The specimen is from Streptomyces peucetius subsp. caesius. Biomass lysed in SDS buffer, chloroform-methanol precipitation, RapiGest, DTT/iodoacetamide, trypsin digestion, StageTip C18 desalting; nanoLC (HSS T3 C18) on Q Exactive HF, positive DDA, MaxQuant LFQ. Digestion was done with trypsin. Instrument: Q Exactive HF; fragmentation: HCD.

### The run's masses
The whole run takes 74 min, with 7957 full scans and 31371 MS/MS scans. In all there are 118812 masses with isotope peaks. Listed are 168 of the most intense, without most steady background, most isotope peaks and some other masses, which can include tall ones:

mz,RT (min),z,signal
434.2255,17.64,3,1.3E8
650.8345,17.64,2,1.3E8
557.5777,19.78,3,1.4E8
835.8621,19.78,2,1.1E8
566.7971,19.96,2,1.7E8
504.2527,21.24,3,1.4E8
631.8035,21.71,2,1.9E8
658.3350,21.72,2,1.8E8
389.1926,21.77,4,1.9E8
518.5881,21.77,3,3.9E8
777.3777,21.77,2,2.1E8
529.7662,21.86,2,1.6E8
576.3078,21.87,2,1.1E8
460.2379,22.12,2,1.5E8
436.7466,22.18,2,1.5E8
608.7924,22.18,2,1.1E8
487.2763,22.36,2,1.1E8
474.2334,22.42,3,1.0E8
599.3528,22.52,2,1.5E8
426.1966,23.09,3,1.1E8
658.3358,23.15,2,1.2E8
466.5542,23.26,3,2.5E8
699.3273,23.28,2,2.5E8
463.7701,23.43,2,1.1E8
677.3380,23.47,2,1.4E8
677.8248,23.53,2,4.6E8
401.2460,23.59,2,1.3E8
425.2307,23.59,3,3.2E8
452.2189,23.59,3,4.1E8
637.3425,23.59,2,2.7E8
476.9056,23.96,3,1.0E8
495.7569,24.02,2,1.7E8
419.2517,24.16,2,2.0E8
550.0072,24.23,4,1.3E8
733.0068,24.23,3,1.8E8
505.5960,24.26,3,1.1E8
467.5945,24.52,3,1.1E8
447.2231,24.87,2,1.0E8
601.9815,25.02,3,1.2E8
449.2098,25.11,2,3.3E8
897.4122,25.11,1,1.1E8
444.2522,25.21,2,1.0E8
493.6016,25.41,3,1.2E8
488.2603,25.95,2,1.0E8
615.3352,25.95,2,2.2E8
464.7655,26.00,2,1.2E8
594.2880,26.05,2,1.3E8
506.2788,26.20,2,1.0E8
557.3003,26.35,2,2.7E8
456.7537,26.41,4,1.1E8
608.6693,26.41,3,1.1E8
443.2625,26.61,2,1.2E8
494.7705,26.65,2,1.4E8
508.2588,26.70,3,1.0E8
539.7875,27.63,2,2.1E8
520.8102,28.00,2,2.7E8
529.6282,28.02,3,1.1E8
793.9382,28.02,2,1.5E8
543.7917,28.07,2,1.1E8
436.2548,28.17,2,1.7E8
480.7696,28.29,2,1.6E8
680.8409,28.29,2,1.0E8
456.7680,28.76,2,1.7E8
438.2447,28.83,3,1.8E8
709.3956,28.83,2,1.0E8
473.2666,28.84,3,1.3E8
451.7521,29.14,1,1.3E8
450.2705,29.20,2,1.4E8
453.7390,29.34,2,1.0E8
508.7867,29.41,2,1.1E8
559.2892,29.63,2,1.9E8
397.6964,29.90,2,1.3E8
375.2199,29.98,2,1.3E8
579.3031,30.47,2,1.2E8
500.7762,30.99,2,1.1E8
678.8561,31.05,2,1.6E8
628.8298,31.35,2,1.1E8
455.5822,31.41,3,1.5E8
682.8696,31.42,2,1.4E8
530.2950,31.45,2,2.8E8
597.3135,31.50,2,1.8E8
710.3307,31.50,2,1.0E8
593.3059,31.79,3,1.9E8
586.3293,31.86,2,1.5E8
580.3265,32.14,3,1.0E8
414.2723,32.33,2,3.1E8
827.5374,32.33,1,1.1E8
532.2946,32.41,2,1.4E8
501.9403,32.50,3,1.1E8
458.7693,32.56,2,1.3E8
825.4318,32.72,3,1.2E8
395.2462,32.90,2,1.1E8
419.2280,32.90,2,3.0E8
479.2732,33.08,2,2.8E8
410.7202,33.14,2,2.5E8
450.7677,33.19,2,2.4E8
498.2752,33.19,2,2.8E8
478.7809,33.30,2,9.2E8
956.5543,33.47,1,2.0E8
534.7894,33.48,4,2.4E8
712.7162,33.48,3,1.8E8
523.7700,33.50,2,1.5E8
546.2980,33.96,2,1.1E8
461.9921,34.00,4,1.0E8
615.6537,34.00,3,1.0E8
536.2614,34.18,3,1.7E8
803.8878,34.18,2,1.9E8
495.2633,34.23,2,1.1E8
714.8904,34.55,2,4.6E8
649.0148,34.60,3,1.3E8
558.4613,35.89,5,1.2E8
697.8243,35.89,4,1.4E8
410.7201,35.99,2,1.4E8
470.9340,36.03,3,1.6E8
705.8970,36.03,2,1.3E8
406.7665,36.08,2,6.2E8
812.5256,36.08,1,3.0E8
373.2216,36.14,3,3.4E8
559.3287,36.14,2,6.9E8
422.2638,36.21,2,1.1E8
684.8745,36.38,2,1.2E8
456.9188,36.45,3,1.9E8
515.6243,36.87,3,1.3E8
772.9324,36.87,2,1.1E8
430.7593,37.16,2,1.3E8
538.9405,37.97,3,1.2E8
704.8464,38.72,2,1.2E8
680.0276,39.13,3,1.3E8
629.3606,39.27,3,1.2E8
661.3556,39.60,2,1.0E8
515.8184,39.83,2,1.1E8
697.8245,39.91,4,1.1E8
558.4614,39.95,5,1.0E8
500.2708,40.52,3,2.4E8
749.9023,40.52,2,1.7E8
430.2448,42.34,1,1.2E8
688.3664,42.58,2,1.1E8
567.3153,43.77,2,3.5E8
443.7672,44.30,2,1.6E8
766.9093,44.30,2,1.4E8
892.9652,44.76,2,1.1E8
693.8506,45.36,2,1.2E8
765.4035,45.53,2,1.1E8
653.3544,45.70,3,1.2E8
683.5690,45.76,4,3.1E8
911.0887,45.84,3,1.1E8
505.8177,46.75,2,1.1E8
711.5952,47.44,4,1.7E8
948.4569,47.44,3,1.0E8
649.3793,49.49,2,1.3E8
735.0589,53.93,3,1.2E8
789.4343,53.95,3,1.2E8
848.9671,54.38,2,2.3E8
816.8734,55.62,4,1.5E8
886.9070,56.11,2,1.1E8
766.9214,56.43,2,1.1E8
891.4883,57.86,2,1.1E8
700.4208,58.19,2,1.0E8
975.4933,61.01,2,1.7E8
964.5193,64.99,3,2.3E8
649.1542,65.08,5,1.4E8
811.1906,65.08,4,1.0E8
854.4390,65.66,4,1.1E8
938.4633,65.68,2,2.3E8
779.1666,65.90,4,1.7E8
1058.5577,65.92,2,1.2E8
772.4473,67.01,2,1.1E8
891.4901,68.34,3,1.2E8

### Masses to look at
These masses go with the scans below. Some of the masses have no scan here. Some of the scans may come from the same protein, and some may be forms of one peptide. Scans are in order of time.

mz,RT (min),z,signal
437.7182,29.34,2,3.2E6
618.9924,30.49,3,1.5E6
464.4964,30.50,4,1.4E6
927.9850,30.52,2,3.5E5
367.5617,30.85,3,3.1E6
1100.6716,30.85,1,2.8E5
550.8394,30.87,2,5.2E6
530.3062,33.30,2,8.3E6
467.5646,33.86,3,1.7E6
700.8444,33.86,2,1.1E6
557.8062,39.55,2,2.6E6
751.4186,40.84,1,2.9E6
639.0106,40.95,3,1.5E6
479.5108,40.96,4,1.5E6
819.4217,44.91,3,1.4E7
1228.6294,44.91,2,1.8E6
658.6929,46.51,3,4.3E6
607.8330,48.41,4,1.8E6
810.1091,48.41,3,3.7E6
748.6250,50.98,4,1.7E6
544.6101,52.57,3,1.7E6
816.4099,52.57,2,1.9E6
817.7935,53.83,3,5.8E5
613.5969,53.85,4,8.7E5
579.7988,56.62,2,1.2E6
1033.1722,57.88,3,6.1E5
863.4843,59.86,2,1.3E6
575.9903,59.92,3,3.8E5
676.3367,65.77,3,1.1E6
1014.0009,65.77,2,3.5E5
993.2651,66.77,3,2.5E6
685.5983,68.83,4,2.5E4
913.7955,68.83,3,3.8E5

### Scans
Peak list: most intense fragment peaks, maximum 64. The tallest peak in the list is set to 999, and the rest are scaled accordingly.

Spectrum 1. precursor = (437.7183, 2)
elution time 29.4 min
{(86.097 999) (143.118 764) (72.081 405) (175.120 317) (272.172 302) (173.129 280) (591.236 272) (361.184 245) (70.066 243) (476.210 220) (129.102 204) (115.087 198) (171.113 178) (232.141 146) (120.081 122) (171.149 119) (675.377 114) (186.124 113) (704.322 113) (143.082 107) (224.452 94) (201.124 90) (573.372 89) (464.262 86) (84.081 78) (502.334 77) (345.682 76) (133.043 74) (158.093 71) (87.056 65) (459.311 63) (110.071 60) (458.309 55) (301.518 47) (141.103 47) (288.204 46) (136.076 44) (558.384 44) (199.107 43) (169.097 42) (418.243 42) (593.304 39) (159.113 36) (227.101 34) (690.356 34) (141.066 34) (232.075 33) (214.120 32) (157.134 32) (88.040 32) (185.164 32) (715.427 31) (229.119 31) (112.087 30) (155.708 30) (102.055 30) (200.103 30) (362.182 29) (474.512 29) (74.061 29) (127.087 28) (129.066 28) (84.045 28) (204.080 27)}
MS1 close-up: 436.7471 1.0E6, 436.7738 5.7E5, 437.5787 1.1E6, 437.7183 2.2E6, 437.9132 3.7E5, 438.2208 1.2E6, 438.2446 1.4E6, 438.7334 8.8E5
Peptide: GLLDDEGR
Conf.: 99%
Also possible: none
Assigned peaks: imm. E-H2O (84.05) | imm. L/I (86.10) | imm. D (88.04) | imm. E (102.06) | imm. R-NH3 (112.09) | a2 (143.12) | y1-NH3 (158.09) | b2 (171.11) | y1 (175.12) | int. LD-CO (201.12) | int. LD (229.12) | y2 (232.14) | y3 (361.18) | y4 (476.21) | y5 (591.24) | y6 (704.32)

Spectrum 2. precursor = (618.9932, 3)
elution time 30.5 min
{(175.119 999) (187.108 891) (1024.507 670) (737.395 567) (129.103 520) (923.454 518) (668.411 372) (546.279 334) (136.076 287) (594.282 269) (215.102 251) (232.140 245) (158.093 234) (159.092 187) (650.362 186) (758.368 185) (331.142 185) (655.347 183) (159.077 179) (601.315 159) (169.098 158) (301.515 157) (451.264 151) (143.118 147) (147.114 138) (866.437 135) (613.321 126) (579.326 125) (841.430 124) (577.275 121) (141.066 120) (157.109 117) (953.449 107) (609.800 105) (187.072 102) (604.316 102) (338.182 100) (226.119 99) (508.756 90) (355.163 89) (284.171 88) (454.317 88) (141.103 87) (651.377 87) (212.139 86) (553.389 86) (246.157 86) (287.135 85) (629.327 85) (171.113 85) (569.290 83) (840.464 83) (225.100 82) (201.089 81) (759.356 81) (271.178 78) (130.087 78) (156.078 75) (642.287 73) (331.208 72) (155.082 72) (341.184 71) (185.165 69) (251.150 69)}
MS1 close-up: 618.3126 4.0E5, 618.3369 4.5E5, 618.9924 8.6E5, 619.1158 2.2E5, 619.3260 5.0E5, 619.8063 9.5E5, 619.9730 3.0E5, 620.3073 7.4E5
Peptide: RLLAVDGDRTPDSFHR
Conf.: 90%
Also possible: none
Assigned peaks: y1-H2O (157.11) | y1-NH3 (158.09) | y1 (175.12) | b4 (454.32) | y4 (546.28) | b5 (553.39) | y10²⁺ (594.28) | precursor-NH3³⁺ (613.32) | b6-NH3 (651.38) | b12²⁺ (655.35) | b6 (668.41) | y6 (758.37) | b8 (840.46) | y15-NH3²⁺ (841.43)
Likely interfering peptide: DVTGESAQLYR [z=2] - b2 (215.10) | y2 (338.18) | y4 (579.33) | y5 (650.36) | y6 (737.40) | y7 (866.44) | y9 (1024.51)

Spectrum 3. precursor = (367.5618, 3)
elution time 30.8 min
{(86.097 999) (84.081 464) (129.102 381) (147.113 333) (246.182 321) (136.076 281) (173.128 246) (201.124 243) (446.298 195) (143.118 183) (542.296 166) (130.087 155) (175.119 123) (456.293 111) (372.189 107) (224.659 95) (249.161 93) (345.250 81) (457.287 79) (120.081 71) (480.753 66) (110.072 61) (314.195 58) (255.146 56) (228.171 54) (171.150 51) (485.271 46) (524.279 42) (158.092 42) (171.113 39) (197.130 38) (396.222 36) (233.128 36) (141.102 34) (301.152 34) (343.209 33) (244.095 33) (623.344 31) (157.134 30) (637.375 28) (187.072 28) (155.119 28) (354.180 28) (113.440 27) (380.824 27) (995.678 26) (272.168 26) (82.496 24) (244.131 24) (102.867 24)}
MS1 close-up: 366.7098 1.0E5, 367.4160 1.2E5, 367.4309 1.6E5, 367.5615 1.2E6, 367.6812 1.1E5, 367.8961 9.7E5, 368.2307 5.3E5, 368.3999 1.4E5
Peptide: GLKDAGITVVK
Conf.: 99%
Also possible: none
Assigned peaks: imm. K-NH3 (84.08) | imm. L/I (86.10) | y1-H2O (129.10) | y1-NH3 (130.09) | b3-H2O²⁺ (141.10) | a2 (143.12) | y1 (147.11) | b2 (171.11) | y3²⁺ (173.13) | int. DA (187.07) | int. TV (201.12) | y2-H2O (228.17) | int. DAG (244.10) | int. KD (244.13) | y2 (246.18) | y3 (345.25) | int. KDAG (372.19) | b4-H2O (396.22) | y4 (446.30) | b5 (485.27) | b6-H2O (524.28) | b6 (542.30)

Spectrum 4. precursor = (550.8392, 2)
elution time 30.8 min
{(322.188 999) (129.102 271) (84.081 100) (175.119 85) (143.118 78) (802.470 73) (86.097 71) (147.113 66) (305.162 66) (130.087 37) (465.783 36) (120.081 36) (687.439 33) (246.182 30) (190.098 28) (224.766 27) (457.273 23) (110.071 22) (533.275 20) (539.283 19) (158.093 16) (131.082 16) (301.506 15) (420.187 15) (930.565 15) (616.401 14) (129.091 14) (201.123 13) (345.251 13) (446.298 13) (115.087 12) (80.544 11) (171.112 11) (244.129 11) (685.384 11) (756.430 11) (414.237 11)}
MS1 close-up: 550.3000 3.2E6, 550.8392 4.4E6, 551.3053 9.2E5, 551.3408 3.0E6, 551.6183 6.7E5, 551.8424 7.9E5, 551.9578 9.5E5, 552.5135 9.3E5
Same neutral mass as scan 3, in a different charge state and at about the same time. The peaks in common include that scan's b2, y1, y2, y3 and y4.
Peptide: GLKDAGITVVK
Conf.: 99%
Also possible: none
Assigned peaks: imm. K-NH3 (84.08) | imm. L/I (86.10) | y1-H2O (129.10) | y1-NH3 (130.09) | a2 (143.12) | y1 (147.11) | b2 (171.11) | y2 (246.18) | y3 (345.25) | b4 (414.24) | y4 (446.30) | y9-NH3²⁺ (457.27) | y9²⁺ (465.78) | y6 (616.40) | y7 (687.44) | b8 (756.43) | y8 (802.47) | y9 (930.57)

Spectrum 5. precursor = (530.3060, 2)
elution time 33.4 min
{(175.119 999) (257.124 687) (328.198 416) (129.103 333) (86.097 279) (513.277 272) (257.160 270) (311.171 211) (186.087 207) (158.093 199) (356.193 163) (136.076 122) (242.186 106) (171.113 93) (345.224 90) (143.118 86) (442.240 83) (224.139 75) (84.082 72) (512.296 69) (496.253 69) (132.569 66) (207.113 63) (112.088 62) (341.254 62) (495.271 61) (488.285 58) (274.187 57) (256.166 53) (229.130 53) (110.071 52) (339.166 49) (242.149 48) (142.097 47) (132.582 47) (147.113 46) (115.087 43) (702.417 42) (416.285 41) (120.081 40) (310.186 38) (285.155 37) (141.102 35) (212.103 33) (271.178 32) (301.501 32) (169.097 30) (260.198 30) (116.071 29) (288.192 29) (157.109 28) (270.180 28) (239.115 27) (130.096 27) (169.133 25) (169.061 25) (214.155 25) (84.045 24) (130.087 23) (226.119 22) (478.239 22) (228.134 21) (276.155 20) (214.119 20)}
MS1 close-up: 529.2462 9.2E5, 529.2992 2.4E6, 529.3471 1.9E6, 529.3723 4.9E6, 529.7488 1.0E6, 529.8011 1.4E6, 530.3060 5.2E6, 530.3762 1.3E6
Peptide: unidentified

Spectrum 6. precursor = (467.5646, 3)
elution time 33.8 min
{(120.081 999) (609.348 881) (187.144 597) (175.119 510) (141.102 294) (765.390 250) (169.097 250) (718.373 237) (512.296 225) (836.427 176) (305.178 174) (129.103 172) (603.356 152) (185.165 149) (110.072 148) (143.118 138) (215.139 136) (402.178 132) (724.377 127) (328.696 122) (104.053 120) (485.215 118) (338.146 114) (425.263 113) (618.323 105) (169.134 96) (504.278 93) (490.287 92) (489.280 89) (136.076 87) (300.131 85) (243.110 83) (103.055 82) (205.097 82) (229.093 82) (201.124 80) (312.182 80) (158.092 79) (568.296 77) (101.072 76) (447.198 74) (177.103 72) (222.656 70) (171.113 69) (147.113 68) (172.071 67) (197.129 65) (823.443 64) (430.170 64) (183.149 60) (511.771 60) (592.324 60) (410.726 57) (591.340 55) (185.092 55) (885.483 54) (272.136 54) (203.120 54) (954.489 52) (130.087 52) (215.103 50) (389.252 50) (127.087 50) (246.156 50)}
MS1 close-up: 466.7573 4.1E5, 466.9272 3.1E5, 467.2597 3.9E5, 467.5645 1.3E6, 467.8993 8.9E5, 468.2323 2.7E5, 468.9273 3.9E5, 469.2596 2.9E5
Peptide: FGGNAMVDPSLHR
Conf.: 99%
Also possible: none
Assigned peaks: imm. M (104.05) | imm. H (110.07) | imm. F (120.08) | y1-NH3 (158.09) | int. GN (172.07) | y1 (175.12) | a2 (177.10) | int. PS (185.09) | int. SL (201.12) | b2 (205.10) | int. VD (215.10) | int. GGN (229.09) | int. GNA (243.11) | int. GGNA (300.13) | y5²⁺ (305.18) | y2 (312.18) | y3 (425.26) | b5-NH3 (430.17) | b5 (447.20) | y4 (512.30) | y5-H2O (591.34) | y5-NH3 (592.32) | y5 (609.35) | y6 (724.38) | y7 (823.44) | y8 (954.49)

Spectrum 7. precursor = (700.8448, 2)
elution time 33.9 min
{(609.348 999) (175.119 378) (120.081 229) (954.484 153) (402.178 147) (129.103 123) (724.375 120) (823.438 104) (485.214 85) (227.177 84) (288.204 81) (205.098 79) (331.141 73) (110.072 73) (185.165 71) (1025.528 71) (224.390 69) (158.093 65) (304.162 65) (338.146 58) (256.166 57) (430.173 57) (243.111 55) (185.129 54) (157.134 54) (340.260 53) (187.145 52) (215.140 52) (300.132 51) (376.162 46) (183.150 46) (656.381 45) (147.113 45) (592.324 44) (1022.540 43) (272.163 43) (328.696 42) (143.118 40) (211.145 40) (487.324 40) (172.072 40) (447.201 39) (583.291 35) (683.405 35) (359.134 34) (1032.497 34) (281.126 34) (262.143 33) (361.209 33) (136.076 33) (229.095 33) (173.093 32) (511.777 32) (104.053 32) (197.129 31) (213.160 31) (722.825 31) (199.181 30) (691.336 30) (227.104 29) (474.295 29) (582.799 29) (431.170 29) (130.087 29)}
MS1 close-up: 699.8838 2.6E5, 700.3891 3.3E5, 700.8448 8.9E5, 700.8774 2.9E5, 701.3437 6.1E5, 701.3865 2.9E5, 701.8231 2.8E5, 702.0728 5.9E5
The same neutral mass as scan 6, in a different charge state and at about the same time. The peaks in common include that scan's b2, b5, y1, y5, y6, y7 and y8.
Peptide: FGGNAMVDPSLHR
Conf.: 98%
Also possible: none
Assigned peaks: imm. M (104.05) | imm. H (110.07) | imm. F (120.08) | y1-NH3 (158.09) | int. GN (172.07) | y1 (175.12) | b2 (205.10) | int. GGN (229.10) | int. GNA (243.11) | int. GGNA (300.13) | b4-NH3 (359.13) | b4 (376.16) | b5-NH3 (430.17) | b5 (447.20) | y5-NH3 (592.32) | y5 (609.35) | y6 (724.38) | y7 (823.44) | y8 (954.48) | y9 (1025.53)

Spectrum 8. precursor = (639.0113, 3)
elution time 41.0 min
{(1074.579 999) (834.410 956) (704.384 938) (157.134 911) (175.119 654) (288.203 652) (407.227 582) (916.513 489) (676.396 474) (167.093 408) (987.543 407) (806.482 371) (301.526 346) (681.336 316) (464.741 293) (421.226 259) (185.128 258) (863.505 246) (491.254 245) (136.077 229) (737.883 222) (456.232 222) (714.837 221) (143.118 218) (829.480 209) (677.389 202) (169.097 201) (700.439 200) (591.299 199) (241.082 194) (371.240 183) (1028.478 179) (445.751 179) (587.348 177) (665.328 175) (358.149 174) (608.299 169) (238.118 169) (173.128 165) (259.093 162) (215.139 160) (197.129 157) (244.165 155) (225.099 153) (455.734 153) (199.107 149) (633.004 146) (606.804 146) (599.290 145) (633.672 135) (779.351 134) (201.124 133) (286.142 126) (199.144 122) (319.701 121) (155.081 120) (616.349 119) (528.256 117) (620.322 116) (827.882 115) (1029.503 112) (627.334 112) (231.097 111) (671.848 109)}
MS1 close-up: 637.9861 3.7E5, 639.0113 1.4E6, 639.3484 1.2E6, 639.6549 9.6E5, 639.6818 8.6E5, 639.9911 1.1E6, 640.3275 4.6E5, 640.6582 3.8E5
Peptide: HREPALHSASELVAELR
Conf.: 99%
Also possible: none
Assigned peaks: y1 (175.12) | y2 (288.20) | b7²⁺ (421.23) | b8-H2O²⁺ (455.73) | b8-NH3²⁺ (456.23) | b8²⁺ (464.74) | b9-H2O²⁺ (491.25) | y5 (587.35) | b5 (591.30) | b11-H2O²⁺ (599.29) | b11²⁺ (608.30) | precursor-H2O³⁺ (633.00) | y6 (700.44) | b6 (704.38) | y7 (829.48) | y8 (916.51) | y9 (987.54) | y10 (1074.58)

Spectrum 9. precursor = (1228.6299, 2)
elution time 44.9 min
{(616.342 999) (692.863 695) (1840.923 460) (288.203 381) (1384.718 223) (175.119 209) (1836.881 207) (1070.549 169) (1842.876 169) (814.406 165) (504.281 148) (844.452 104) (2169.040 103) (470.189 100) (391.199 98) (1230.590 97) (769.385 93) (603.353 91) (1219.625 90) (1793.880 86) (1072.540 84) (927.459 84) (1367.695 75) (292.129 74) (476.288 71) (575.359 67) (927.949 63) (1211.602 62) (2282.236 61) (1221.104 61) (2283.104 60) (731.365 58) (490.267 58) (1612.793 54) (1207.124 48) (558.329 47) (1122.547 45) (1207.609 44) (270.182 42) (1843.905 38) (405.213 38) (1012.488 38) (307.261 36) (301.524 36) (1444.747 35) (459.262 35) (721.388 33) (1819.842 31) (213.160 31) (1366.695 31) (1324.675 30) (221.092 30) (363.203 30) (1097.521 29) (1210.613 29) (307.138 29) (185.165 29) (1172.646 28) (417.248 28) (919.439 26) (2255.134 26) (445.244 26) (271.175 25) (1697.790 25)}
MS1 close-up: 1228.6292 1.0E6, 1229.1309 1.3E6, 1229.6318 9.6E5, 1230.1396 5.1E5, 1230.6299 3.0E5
Peptide: LVGYAVPEAGDGTRPELDAQELR
Conf.: 99%
Also possible: none
Assigned peaks: y1 (175.12) | a2 (185.17) | b2 (213.16) | int. GY (221.09) | b3 (270.18) | y2-NH3 (271.18) | y2 (288.20) | int. GYA (292.13) | int. VGYA (391.20) | y3 (417.25) | int. PEAGD (470.19) | a5 (476.29) | b5 (504.28) | a6 (575.36) | b6 (603.35) | y5 (616.34) | y12²⁺ (692.86) | y6 (731.37) | y15²⁺ (814.41) | y7 (844.45) | y17²⁺ (927.46) | y9 (1070.55) | b11 (1072.54) | y21²⁺ (1122.55) | precursor-H2O²⁺ (1219.63) | b13 (1230.59) | y12-H2O (1366.70) | y12-NH3 (1367.70) | y12 (1384.72) | b16 (1612.79) | y17-NH3 (1836.88) | b18 (1840.92) | b21 (2169.04)

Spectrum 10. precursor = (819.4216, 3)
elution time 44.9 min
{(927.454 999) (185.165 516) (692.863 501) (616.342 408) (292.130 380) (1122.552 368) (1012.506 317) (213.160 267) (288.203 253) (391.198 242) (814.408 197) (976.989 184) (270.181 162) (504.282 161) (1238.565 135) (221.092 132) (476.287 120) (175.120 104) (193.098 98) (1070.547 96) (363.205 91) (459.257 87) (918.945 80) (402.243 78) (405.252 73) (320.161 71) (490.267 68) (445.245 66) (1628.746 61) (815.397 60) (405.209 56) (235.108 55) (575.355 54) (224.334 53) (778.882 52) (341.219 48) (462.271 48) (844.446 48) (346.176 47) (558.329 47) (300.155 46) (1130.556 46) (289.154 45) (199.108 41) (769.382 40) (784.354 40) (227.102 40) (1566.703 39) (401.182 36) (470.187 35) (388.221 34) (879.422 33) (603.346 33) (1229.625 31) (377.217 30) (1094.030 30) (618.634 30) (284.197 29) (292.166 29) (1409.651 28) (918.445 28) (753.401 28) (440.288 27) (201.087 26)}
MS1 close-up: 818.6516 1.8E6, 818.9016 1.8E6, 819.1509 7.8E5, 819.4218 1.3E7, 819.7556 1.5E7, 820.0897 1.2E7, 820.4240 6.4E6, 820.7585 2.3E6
The same neutral mass as scan 9, at another charge and at about the same time. Shared peaks include that scan's y2, y5, y7, y9, y12²⁺, y15²⁺, y17²⁺ and y21²⁺.
Peptide: LVGYAVPEAGDGTRPELDAQELR
Conf.: 99%
Also possible: none
Assigned peaks: y1 (175.12) | a2 (185.17) | int. GY-CO (193.10) | int. PE-CO (199.11) | int. EA (201.09) | b2 (213.16) | int. GY (221.09) | int. PE (227.10) | int. YA (235.11) | b3 (270.18) | y2 (288.20) | int. GYA (292.13) | int. LDA (300.16) | int. VGY (320.16) | int. VGYA (391.20) | int. PEAGD (470.19) | a5 (476.29) | b5 (504.28) | a6 (575.36) | b6 (603.35) | y5 (616.34) | y12²⁺ (692.86) | y14²⁺ (778.88) | y15²⁺ (814.41) | y7 (844.45) | y17-H2O²⁺ (918.45) | y17-NH3²⁺ (918.95) | y17²⁺ (927.45) | y18²⁺ (976.99) | y19²⁺ (1012.51) | y9 (1070.55) | y20²⁺ (1094.03) | y21²⁺ (1122.55)

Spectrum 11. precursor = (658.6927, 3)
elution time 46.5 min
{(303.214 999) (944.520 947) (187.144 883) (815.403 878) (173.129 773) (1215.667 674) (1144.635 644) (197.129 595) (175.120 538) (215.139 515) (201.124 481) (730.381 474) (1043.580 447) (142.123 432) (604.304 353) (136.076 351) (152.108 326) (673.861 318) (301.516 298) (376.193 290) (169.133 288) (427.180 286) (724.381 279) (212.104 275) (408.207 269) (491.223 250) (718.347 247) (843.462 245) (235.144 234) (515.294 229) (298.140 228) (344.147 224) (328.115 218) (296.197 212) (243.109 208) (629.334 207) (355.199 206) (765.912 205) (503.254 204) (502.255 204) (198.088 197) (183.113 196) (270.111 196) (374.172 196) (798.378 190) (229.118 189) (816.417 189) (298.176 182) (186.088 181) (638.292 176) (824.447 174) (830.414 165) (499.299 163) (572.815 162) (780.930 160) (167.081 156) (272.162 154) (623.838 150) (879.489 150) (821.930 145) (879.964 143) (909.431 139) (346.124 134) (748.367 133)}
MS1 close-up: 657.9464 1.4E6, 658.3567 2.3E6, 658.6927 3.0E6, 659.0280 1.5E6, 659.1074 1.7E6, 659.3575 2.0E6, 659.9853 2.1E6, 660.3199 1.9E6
Peptide: unassigned

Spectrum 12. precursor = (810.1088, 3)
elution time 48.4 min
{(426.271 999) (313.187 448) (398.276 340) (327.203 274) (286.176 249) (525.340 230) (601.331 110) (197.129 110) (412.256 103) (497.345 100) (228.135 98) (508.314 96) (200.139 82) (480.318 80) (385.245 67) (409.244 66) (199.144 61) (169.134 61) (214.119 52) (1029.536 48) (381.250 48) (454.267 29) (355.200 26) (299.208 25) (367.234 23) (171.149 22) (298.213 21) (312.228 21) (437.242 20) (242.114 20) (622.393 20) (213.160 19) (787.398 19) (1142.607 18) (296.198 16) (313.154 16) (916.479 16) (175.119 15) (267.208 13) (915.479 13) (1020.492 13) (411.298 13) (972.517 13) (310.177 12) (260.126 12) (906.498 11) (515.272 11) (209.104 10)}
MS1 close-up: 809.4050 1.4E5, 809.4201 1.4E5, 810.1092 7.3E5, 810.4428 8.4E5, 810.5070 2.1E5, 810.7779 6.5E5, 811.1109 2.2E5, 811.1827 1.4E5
Peptide: SATASAKGELLGSLLGGKADPVTER
Conf.: 90%
Also possible: none
Assigned peaks: y1 (175.12) | b3-H2O (242.11) | b3 (260.13) | b4-H2O (313.15) | y10²⁺ (515.27) | y5 (601.33) | y7 (787.40) | y18²⁺ (906.50) | y8 (915.48) | b10 (916.48) | y9 (972.52) | y10 (1029.54) | y11 (1142.61)

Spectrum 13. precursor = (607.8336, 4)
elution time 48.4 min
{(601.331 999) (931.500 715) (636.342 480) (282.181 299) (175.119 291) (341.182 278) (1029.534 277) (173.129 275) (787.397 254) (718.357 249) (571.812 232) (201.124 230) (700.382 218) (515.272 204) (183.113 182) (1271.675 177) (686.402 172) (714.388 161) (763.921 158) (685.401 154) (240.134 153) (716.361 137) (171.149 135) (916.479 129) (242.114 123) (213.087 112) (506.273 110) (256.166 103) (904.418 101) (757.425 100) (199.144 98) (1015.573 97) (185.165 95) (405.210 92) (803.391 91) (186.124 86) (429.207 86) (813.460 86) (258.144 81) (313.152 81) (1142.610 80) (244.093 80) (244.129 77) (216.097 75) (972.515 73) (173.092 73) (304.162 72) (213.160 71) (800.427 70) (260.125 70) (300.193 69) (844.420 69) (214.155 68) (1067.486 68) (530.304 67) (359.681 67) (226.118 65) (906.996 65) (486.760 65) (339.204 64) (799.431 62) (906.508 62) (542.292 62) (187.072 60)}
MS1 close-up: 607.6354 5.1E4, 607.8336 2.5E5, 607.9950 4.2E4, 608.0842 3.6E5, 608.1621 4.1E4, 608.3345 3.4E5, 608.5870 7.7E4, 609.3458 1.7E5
Same neutral mass as scan 12, at another charge and at about the same time. The peaks in common include that scan's y1, y5, y7, y9, y10, y10²⁺, y11 and y18²⁺.
Peptide: SATASAKGELLGSLLGGKADPVTER
Conf.: 99%
Also possible: none
Assigned peaks: int. AT (173.09) | int. SL-CO (173.13) | y1 (175.12) | int. SL-H2O (183.11) | int. KG (186.12) | int. GE (187.07) | int. SL (201.12) | int. DP (213.09) | int. LGS-H2O (240.13) | b3-H2O (242.11) | y4-NH3²⁺ (244.13) | int. LGS (258.14) | b3 (260.13) | y2 (304.16) | b4-H2O (313.15) | y3 (405.21) | y9²⁺ (486.76) | b11-H2O²⁺ (506.27) | y10²⁺ (515.27) | y11²⁺ (571.81) | y5 (601.33) | y6 (716.36) | b17²⁺ (757.43) | y7 (787.40) | b9 (803.39) | y16²⁺ (813.46) | y18²⁺ (906.51) | b10 (916.48) | y9 (972.52) | y10 (1029.53) | y11 (1142.61)

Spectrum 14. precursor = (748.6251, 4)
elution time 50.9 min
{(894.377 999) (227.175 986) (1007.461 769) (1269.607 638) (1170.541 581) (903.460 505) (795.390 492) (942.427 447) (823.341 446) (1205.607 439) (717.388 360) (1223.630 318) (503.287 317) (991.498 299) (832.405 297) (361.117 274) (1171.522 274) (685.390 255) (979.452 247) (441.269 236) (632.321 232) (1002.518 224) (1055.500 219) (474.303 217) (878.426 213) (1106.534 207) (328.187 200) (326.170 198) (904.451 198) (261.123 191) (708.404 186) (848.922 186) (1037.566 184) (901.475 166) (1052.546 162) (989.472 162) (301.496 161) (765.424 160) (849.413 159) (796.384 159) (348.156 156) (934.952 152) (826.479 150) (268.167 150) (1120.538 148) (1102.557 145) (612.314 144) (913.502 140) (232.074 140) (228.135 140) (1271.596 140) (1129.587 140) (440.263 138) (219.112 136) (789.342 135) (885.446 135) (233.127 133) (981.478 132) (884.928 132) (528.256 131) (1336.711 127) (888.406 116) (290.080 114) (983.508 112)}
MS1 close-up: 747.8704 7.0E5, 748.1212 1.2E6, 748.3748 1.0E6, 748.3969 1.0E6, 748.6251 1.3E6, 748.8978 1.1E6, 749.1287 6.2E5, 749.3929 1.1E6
Peptide: AFEASDPAVPYVSNKDGQIVADGADVISR
Conf.: 90%
Also possible: none
Assigned peaks: b2 (219.11) | b3 (348.16) | y4 (474.30) | y7 (717.39) | b8 (789.34) | y8 (832.41) | y9-H2O (885.45) | b9 (888.41) | y9 (903.46) | y10 (1002.52) | y20²⁺ (1052.55)

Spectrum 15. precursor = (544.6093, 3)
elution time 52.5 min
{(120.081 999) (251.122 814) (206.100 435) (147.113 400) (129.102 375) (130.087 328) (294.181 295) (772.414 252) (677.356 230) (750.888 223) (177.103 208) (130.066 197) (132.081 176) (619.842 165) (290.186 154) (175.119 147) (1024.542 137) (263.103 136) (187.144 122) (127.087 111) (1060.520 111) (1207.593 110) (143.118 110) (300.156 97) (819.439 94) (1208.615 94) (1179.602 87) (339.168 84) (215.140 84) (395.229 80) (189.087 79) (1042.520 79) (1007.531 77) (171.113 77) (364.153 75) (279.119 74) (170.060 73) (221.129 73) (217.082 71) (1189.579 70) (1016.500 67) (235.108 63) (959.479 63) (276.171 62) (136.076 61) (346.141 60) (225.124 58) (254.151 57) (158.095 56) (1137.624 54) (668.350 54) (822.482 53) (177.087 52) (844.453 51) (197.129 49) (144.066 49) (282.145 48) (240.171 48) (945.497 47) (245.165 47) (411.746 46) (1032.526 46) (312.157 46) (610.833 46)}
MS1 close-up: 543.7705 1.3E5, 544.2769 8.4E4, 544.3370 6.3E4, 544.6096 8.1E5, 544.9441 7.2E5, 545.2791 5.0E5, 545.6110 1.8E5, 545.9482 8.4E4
Peptide: MFDTLSDRLSATFK
Conf.: 99%
Also possible: none
From: Signal recognition particle protein (ffh, A0ABY6IG31)
Assigned peaks: imm. F (120.08) | y1-H2O (129.10) | y1-NH3 (130.09) | y1 (147.11) | int. TL-CO (187.14) | int. DT-CO (189.09) | int. TL-H2O (197.13) | int. TL (215.14) | int. DT (217.08) | y4-NH3²⁺ (225.12) | int. FD-CO (235.11) | a2 (251.12) | int. FD (263.10) | y2-H2O (276.17) | b2 (279.12) | y2 (294.18) | int. FDT-H2O (346.14) | int. FDT (364.15) | y3 (395.23) | y7²⁺ (411.75) | y11-H2O²⁺ (610.83) | y11²⁺ (619.84) | y12-H2O²⁺ (668.35) | y12²⁺ (677.36) | y13²⁺ (750.89) | y7 (822.48) | y9 (1024.54) | y10 (1137.62)

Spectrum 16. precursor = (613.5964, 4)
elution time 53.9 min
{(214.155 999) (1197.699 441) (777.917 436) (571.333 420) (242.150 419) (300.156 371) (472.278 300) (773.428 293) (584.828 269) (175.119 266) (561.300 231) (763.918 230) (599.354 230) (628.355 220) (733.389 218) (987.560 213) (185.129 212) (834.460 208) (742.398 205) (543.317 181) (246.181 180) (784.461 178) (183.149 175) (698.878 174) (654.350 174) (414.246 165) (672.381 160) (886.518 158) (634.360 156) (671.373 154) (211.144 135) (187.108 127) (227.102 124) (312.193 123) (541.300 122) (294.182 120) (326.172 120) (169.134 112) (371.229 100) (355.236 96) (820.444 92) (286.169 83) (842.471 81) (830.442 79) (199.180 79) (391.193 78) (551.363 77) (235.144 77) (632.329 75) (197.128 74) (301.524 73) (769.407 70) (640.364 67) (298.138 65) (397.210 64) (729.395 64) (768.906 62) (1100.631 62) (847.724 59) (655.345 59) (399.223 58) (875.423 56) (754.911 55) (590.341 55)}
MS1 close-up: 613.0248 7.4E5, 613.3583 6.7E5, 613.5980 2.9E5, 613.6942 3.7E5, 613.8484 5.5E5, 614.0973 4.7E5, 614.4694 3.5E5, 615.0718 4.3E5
Peptide: IRGNRVELTEVESALLQAPEVK
Conf.: 90%
Also possible: none
Assigned peaks: y2 (246.18) | int. APE (298.14) | int. PEV (326.17) | int. LLQ (355.24) | int. APEV (397.21) | y4 (472.28) | y5 (543.32) | b10²⁺ (584.83) | b11²⁺ (634.36) | y6-NH3 (654.35) | y6 (671.37) | b12²⁺ (698.88) | b13-H2O²⁺ (733.39) | b13²⁺ (742.40) | b14-H2O²⁺ (768.91) | b14-NH3²⁺ (769.41) | b14²⁺ (777.92) | y7 (784.46) | b15²⁺ (834.46)

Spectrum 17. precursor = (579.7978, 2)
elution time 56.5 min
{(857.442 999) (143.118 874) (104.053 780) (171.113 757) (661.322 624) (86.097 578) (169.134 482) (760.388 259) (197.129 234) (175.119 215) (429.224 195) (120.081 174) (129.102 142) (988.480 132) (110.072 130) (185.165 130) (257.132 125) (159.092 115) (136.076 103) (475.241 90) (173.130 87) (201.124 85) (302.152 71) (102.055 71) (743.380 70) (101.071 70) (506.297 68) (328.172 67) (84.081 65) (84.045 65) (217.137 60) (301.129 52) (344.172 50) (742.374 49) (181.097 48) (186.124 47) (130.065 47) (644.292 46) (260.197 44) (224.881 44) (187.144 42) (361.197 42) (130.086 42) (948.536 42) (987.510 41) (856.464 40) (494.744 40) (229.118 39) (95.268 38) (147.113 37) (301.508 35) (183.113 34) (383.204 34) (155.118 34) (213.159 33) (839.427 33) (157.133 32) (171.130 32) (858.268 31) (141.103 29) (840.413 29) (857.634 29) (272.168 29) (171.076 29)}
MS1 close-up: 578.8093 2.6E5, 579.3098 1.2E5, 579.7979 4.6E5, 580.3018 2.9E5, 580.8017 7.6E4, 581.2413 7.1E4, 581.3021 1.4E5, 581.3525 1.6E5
Peptide: AVMPVWNWR
Conf.: 99%
Also possible: none
Assigned peaks: imm. M (104.05) | a2 (143.12) | imm. W (159.09) | int. PV-CO (169.13) | b2 (171.11) | y1 (175.12) | int. PV (197.13) | int. WN (301.13) | b3 (302.15) | y2-NH3 (344.17) | y2 (361.20) | int. PVW (383.20) | y6²⁺ (429.22) | y3 (475.24) | y7²⁺ (494.74) | y4-NH3 (644.29) | y4 (661.32) | y5 (760.39) | y6-NH3 (840.41) | y6 (857.44) | y7 (988.48)

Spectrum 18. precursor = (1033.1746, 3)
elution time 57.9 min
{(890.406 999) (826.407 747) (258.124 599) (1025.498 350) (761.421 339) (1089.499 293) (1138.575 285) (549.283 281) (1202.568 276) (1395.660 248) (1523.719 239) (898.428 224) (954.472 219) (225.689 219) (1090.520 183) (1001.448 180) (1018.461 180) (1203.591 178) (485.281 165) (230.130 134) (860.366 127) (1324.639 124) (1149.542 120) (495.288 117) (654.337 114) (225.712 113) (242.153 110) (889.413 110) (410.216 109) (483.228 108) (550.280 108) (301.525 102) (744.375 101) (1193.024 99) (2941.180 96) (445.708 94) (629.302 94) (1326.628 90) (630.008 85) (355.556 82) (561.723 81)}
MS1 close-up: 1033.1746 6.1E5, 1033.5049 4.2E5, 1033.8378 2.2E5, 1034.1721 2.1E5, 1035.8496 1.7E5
Peptide: none found

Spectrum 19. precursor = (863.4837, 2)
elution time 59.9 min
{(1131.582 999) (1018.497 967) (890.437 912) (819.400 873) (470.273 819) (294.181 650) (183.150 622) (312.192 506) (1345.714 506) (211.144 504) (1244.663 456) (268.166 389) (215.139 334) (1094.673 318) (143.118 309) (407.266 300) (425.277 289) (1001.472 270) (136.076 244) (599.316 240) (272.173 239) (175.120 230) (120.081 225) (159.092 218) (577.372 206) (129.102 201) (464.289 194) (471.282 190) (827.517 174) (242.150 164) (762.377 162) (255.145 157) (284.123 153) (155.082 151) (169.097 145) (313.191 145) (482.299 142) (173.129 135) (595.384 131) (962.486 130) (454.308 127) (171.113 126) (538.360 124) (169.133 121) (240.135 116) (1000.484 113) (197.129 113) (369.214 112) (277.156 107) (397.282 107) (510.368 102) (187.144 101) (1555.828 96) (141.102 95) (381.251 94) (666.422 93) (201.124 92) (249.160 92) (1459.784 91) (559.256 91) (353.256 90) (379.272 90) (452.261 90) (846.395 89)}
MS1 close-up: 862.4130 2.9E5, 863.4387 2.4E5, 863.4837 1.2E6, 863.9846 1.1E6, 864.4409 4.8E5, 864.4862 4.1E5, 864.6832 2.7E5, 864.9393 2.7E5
Peptide: GLPLTLLQAGYEPTPR
Conf.: 99%
Also possible: none
Assigned peaks: imm. Y (136.08) | a2 (143.12) | b2 (171.11) | y1 (175.12) | int. LP-CO (183.15) | int. LT-CO (187.14) | int. LT-H2O (197.13) | int. LP (211.14) | int. LT (215.14) | int. LQ (242.15) | y2-NH3 (255.15) | b3 (268.17) | y2 (272.17) | int. PLT-H2O (294.18) | int. PLT (312.19) | a4 (353.26) | b4 (381.25) | int. LPLT (425.28) | y4-H2O (452.26) | b5-H2O (464.29) | y4 (470.27) | b5 (482.30) | int. PLTLL (538.36) | b6-H2O (577.37) | b6 (595.38) | y5 (599.32) | int. PLTLLQ (666.42) | y6 (762.38) | y7 (819.40) | y8 (890.44) | y9-H2O (1000.48) | y9-NH3 (1001.47) | y9 (1018.50) | y10 (1131.58) | y11 (1244.66) | y12 (1345.71)

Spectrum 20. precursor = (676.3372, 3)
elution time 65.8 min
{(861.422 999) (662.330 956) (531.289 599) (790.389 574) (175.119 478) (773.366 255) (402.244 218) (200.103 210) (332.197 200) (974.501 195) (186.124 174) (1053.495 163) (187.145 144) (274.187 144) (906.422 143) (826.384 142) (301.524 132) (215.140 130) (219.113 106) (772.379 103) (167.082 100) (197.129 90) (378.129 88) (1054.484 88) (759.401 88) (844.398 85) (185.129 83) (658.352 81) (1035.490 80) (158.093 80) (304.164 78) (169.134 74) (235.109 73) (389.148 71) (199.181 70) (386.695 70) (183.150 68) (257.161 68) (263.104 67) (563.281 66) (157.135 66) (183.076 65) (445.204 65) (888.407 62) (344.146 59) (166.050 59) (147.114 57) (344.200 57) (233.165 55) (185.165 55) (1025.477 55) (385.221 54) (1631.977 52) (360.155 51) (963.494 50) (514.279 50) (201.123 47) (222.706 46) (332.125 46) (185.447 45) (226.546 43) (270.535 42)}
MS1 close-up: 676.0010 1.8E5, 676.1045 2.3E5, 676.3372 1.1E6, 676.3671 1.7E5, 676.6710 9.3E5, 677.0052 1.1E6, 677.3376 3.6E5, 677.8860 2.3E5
Peptide: GKEFTLDDFLAQMEQVR
Conf.: 99%
Also possible: none
From: Signal recognition particle protein (ffh, A0ABY6IG31)
Assigned peaks: int. LA-CO (157.14) | y1-NH3 (158.09) | y1 (175.12) | int. LA (185.13) | b2 (186.12) | int. TL-CO (187.15) | int. TL-H2O (197.13) | int. AQ (200.10) | int. TL (215.14) | int. DF-CO (235.11) | y2-NH3 (257.16) | int. DF (263.10) | y2 (274.19) | int. FLA (332.20) | int. LDD (344.15) | int. DDF (378.13) | y3-NH3 (385.22) | y6-H2O²⁺ (386.70) | int. QME (389.15) | y3 (402.24) | b4-NH3 (445.20) | y4 (531.29) | b5 (563.28) | b6-H2O (658.35) | y5 (662.33) | y6-H2O (772.38) | y6-NH3 (773.37) | y6 (790.39) | y7-NH3 (844.40) | y7 (861.42) | b8-H2O (888.41) | b8 (906.42) | y8 (974.50) | b9-H2O (1035.49) | b9 (1053.50)

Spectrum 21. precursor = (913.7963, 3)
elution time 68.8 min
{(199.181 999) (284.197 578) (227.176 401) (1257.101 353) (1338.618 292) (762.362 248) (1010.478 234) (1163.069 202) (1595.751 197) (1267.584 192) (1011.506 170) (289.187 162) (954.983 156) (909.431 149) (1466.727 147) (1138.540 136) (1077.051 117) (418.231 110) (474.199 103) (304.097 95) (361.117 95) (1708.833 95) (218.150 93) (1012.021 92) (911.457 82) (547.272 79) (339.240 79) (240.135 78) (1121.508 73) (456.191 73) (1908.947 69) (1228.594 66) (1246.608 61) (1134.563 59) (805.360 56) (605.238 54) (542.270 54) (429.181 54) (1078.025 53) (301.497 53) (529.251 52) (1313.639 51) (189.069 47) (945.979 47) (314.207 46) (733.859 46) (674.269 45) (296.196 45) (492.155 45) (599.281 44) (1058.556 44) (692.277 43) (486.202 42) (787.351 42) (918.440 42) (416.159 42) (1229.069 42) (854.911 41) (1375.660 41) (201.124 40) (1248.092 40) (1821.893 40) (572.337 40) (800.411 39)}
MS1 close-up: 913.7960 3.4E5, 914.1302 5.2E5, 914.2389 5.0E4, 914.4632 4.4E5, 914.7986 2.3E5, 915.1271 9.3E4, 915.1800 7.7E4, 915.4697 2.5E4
Peptide: ILGMGDMLSLIEKAEQTFSQEEAAK
Conf.: 99%
Also possible: none
From: Signal recognition particle protein (ffh, A0ABY6IG31)
Assigned peaks: int. GM (189.07) | a2 (199.18) | y2-NH3 (201.12) | y2 (218.15) | b2 (227.18) | b3 (284.20) | y3 (289.19) | int. LSL-H2O (296.20) | int. MGD (304.10) | int. LSL (314.21) | int. GMGD (361.12) | y4 (418.23) | y5 (547.27) | y13²⁺ (733.86) | y7 (762.36) | y15²⁺ (854.91) | y8 (909.43) | y16²⁺ (911.46) | b9 (918.44) | y17-H2O²⁺ (945.98) | y17²⁺ (954.98) | y9 (1010.48) | y19²⁺ (1077.05) | y10-NH3 (1121.51) | y20²⁺ (1134.56) | y10 (1138.54) | y21²⁺ (1163.07) | y22²⁺ (1228.59) | y23-H2O²⁺ (1248.09) | y23²⁺ (1257.10) | y11 (1267.58) | y24²⁺ (1313.64) | y12 (1338.62) | y13 (1466.73) | y14 (1595.75) | y15 (1708.83) | y17 (1908.95)

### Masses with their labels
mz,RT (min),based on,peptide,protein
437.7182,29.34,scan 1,GLLDDEGR,-
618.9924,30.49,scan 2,RLLAVDGDRTPDSFHR,-
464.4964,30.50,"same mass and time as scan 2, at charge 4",RLLAVDGDRTPDSFHR,-
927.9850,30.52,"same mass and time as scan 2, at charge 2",RLLAVDGDRTPDSFHR,-
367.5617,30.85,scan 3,GLKDAGITVVK,-
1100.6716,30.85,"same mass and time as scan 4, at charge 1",GLKDAGITVVK,-
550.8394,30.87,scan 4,GLKDAGITVVK,-
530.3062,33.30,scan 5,unlabelled,-
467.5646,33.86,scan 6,FGGNAMVDPSLHR,-
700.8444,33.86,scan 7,FGGNAMVDPSLHR,-
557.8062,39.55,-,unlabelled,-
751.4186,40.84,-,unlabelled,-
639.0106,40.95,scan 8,HREPALHSASELVAELR,-
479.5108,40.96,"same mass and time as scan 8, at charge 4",HREPALHSASELVAELR,-
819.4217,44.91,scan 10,LVGYAVPEAGDGTRPELDAQELR,-
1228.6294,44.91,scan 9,LVGYAVPEAGDGTRPELDAQELR,-
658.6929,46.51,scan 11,unlabelled,-
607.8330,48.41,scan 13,SATASAKGELLGSLLGGKADPVTER,-
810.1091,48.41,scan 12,SATASAKGELLGSLLGGKADPVTER,-
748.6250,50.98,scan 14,AFEASDPAVPYVSNKDGQIVADGADVISR,-
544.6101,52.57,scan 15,MFDTLSDRLSATFK,ffh
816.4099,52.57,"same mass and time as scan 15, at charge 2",MFDTLSDRLSATFK,ffh
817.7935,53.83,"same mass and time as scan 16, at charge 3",IRGNRVELTEVESALLQAPEVK,-
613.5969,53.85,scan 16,IRGNRVELTEVESALLQAPEVK,-
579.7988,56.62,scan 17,AVMPVWNWR,-
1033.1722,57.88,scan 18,unlabelled,-
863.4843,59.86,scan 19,GLPLTLLQAGYEPTPR,-
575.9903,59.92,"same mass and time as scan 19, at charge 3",GLPLTLLQAGYEPTPR,-
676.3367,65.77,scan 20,GKEFTLDDFLAQMEQVR,ffh
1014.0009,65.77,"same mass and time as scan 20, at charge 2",GKEFTLDDFLAQMEQVR,ffh
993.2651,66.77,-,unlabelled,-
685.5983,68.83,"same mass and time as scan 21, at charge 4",ILGMGDMLSLIEKAEQTFSQEEAAK,ffh
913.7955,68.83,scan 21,ILGMGDMLSLIEKAEQTFSQEEAAK,ffh

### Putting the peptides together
- Scans 15, 20 and 21: 3 peptides of Signal recognition particle protein (ffh, A0ABY6IG31). These scans cover residues 1-14, 296-320 and 330-346 of its 516 residues.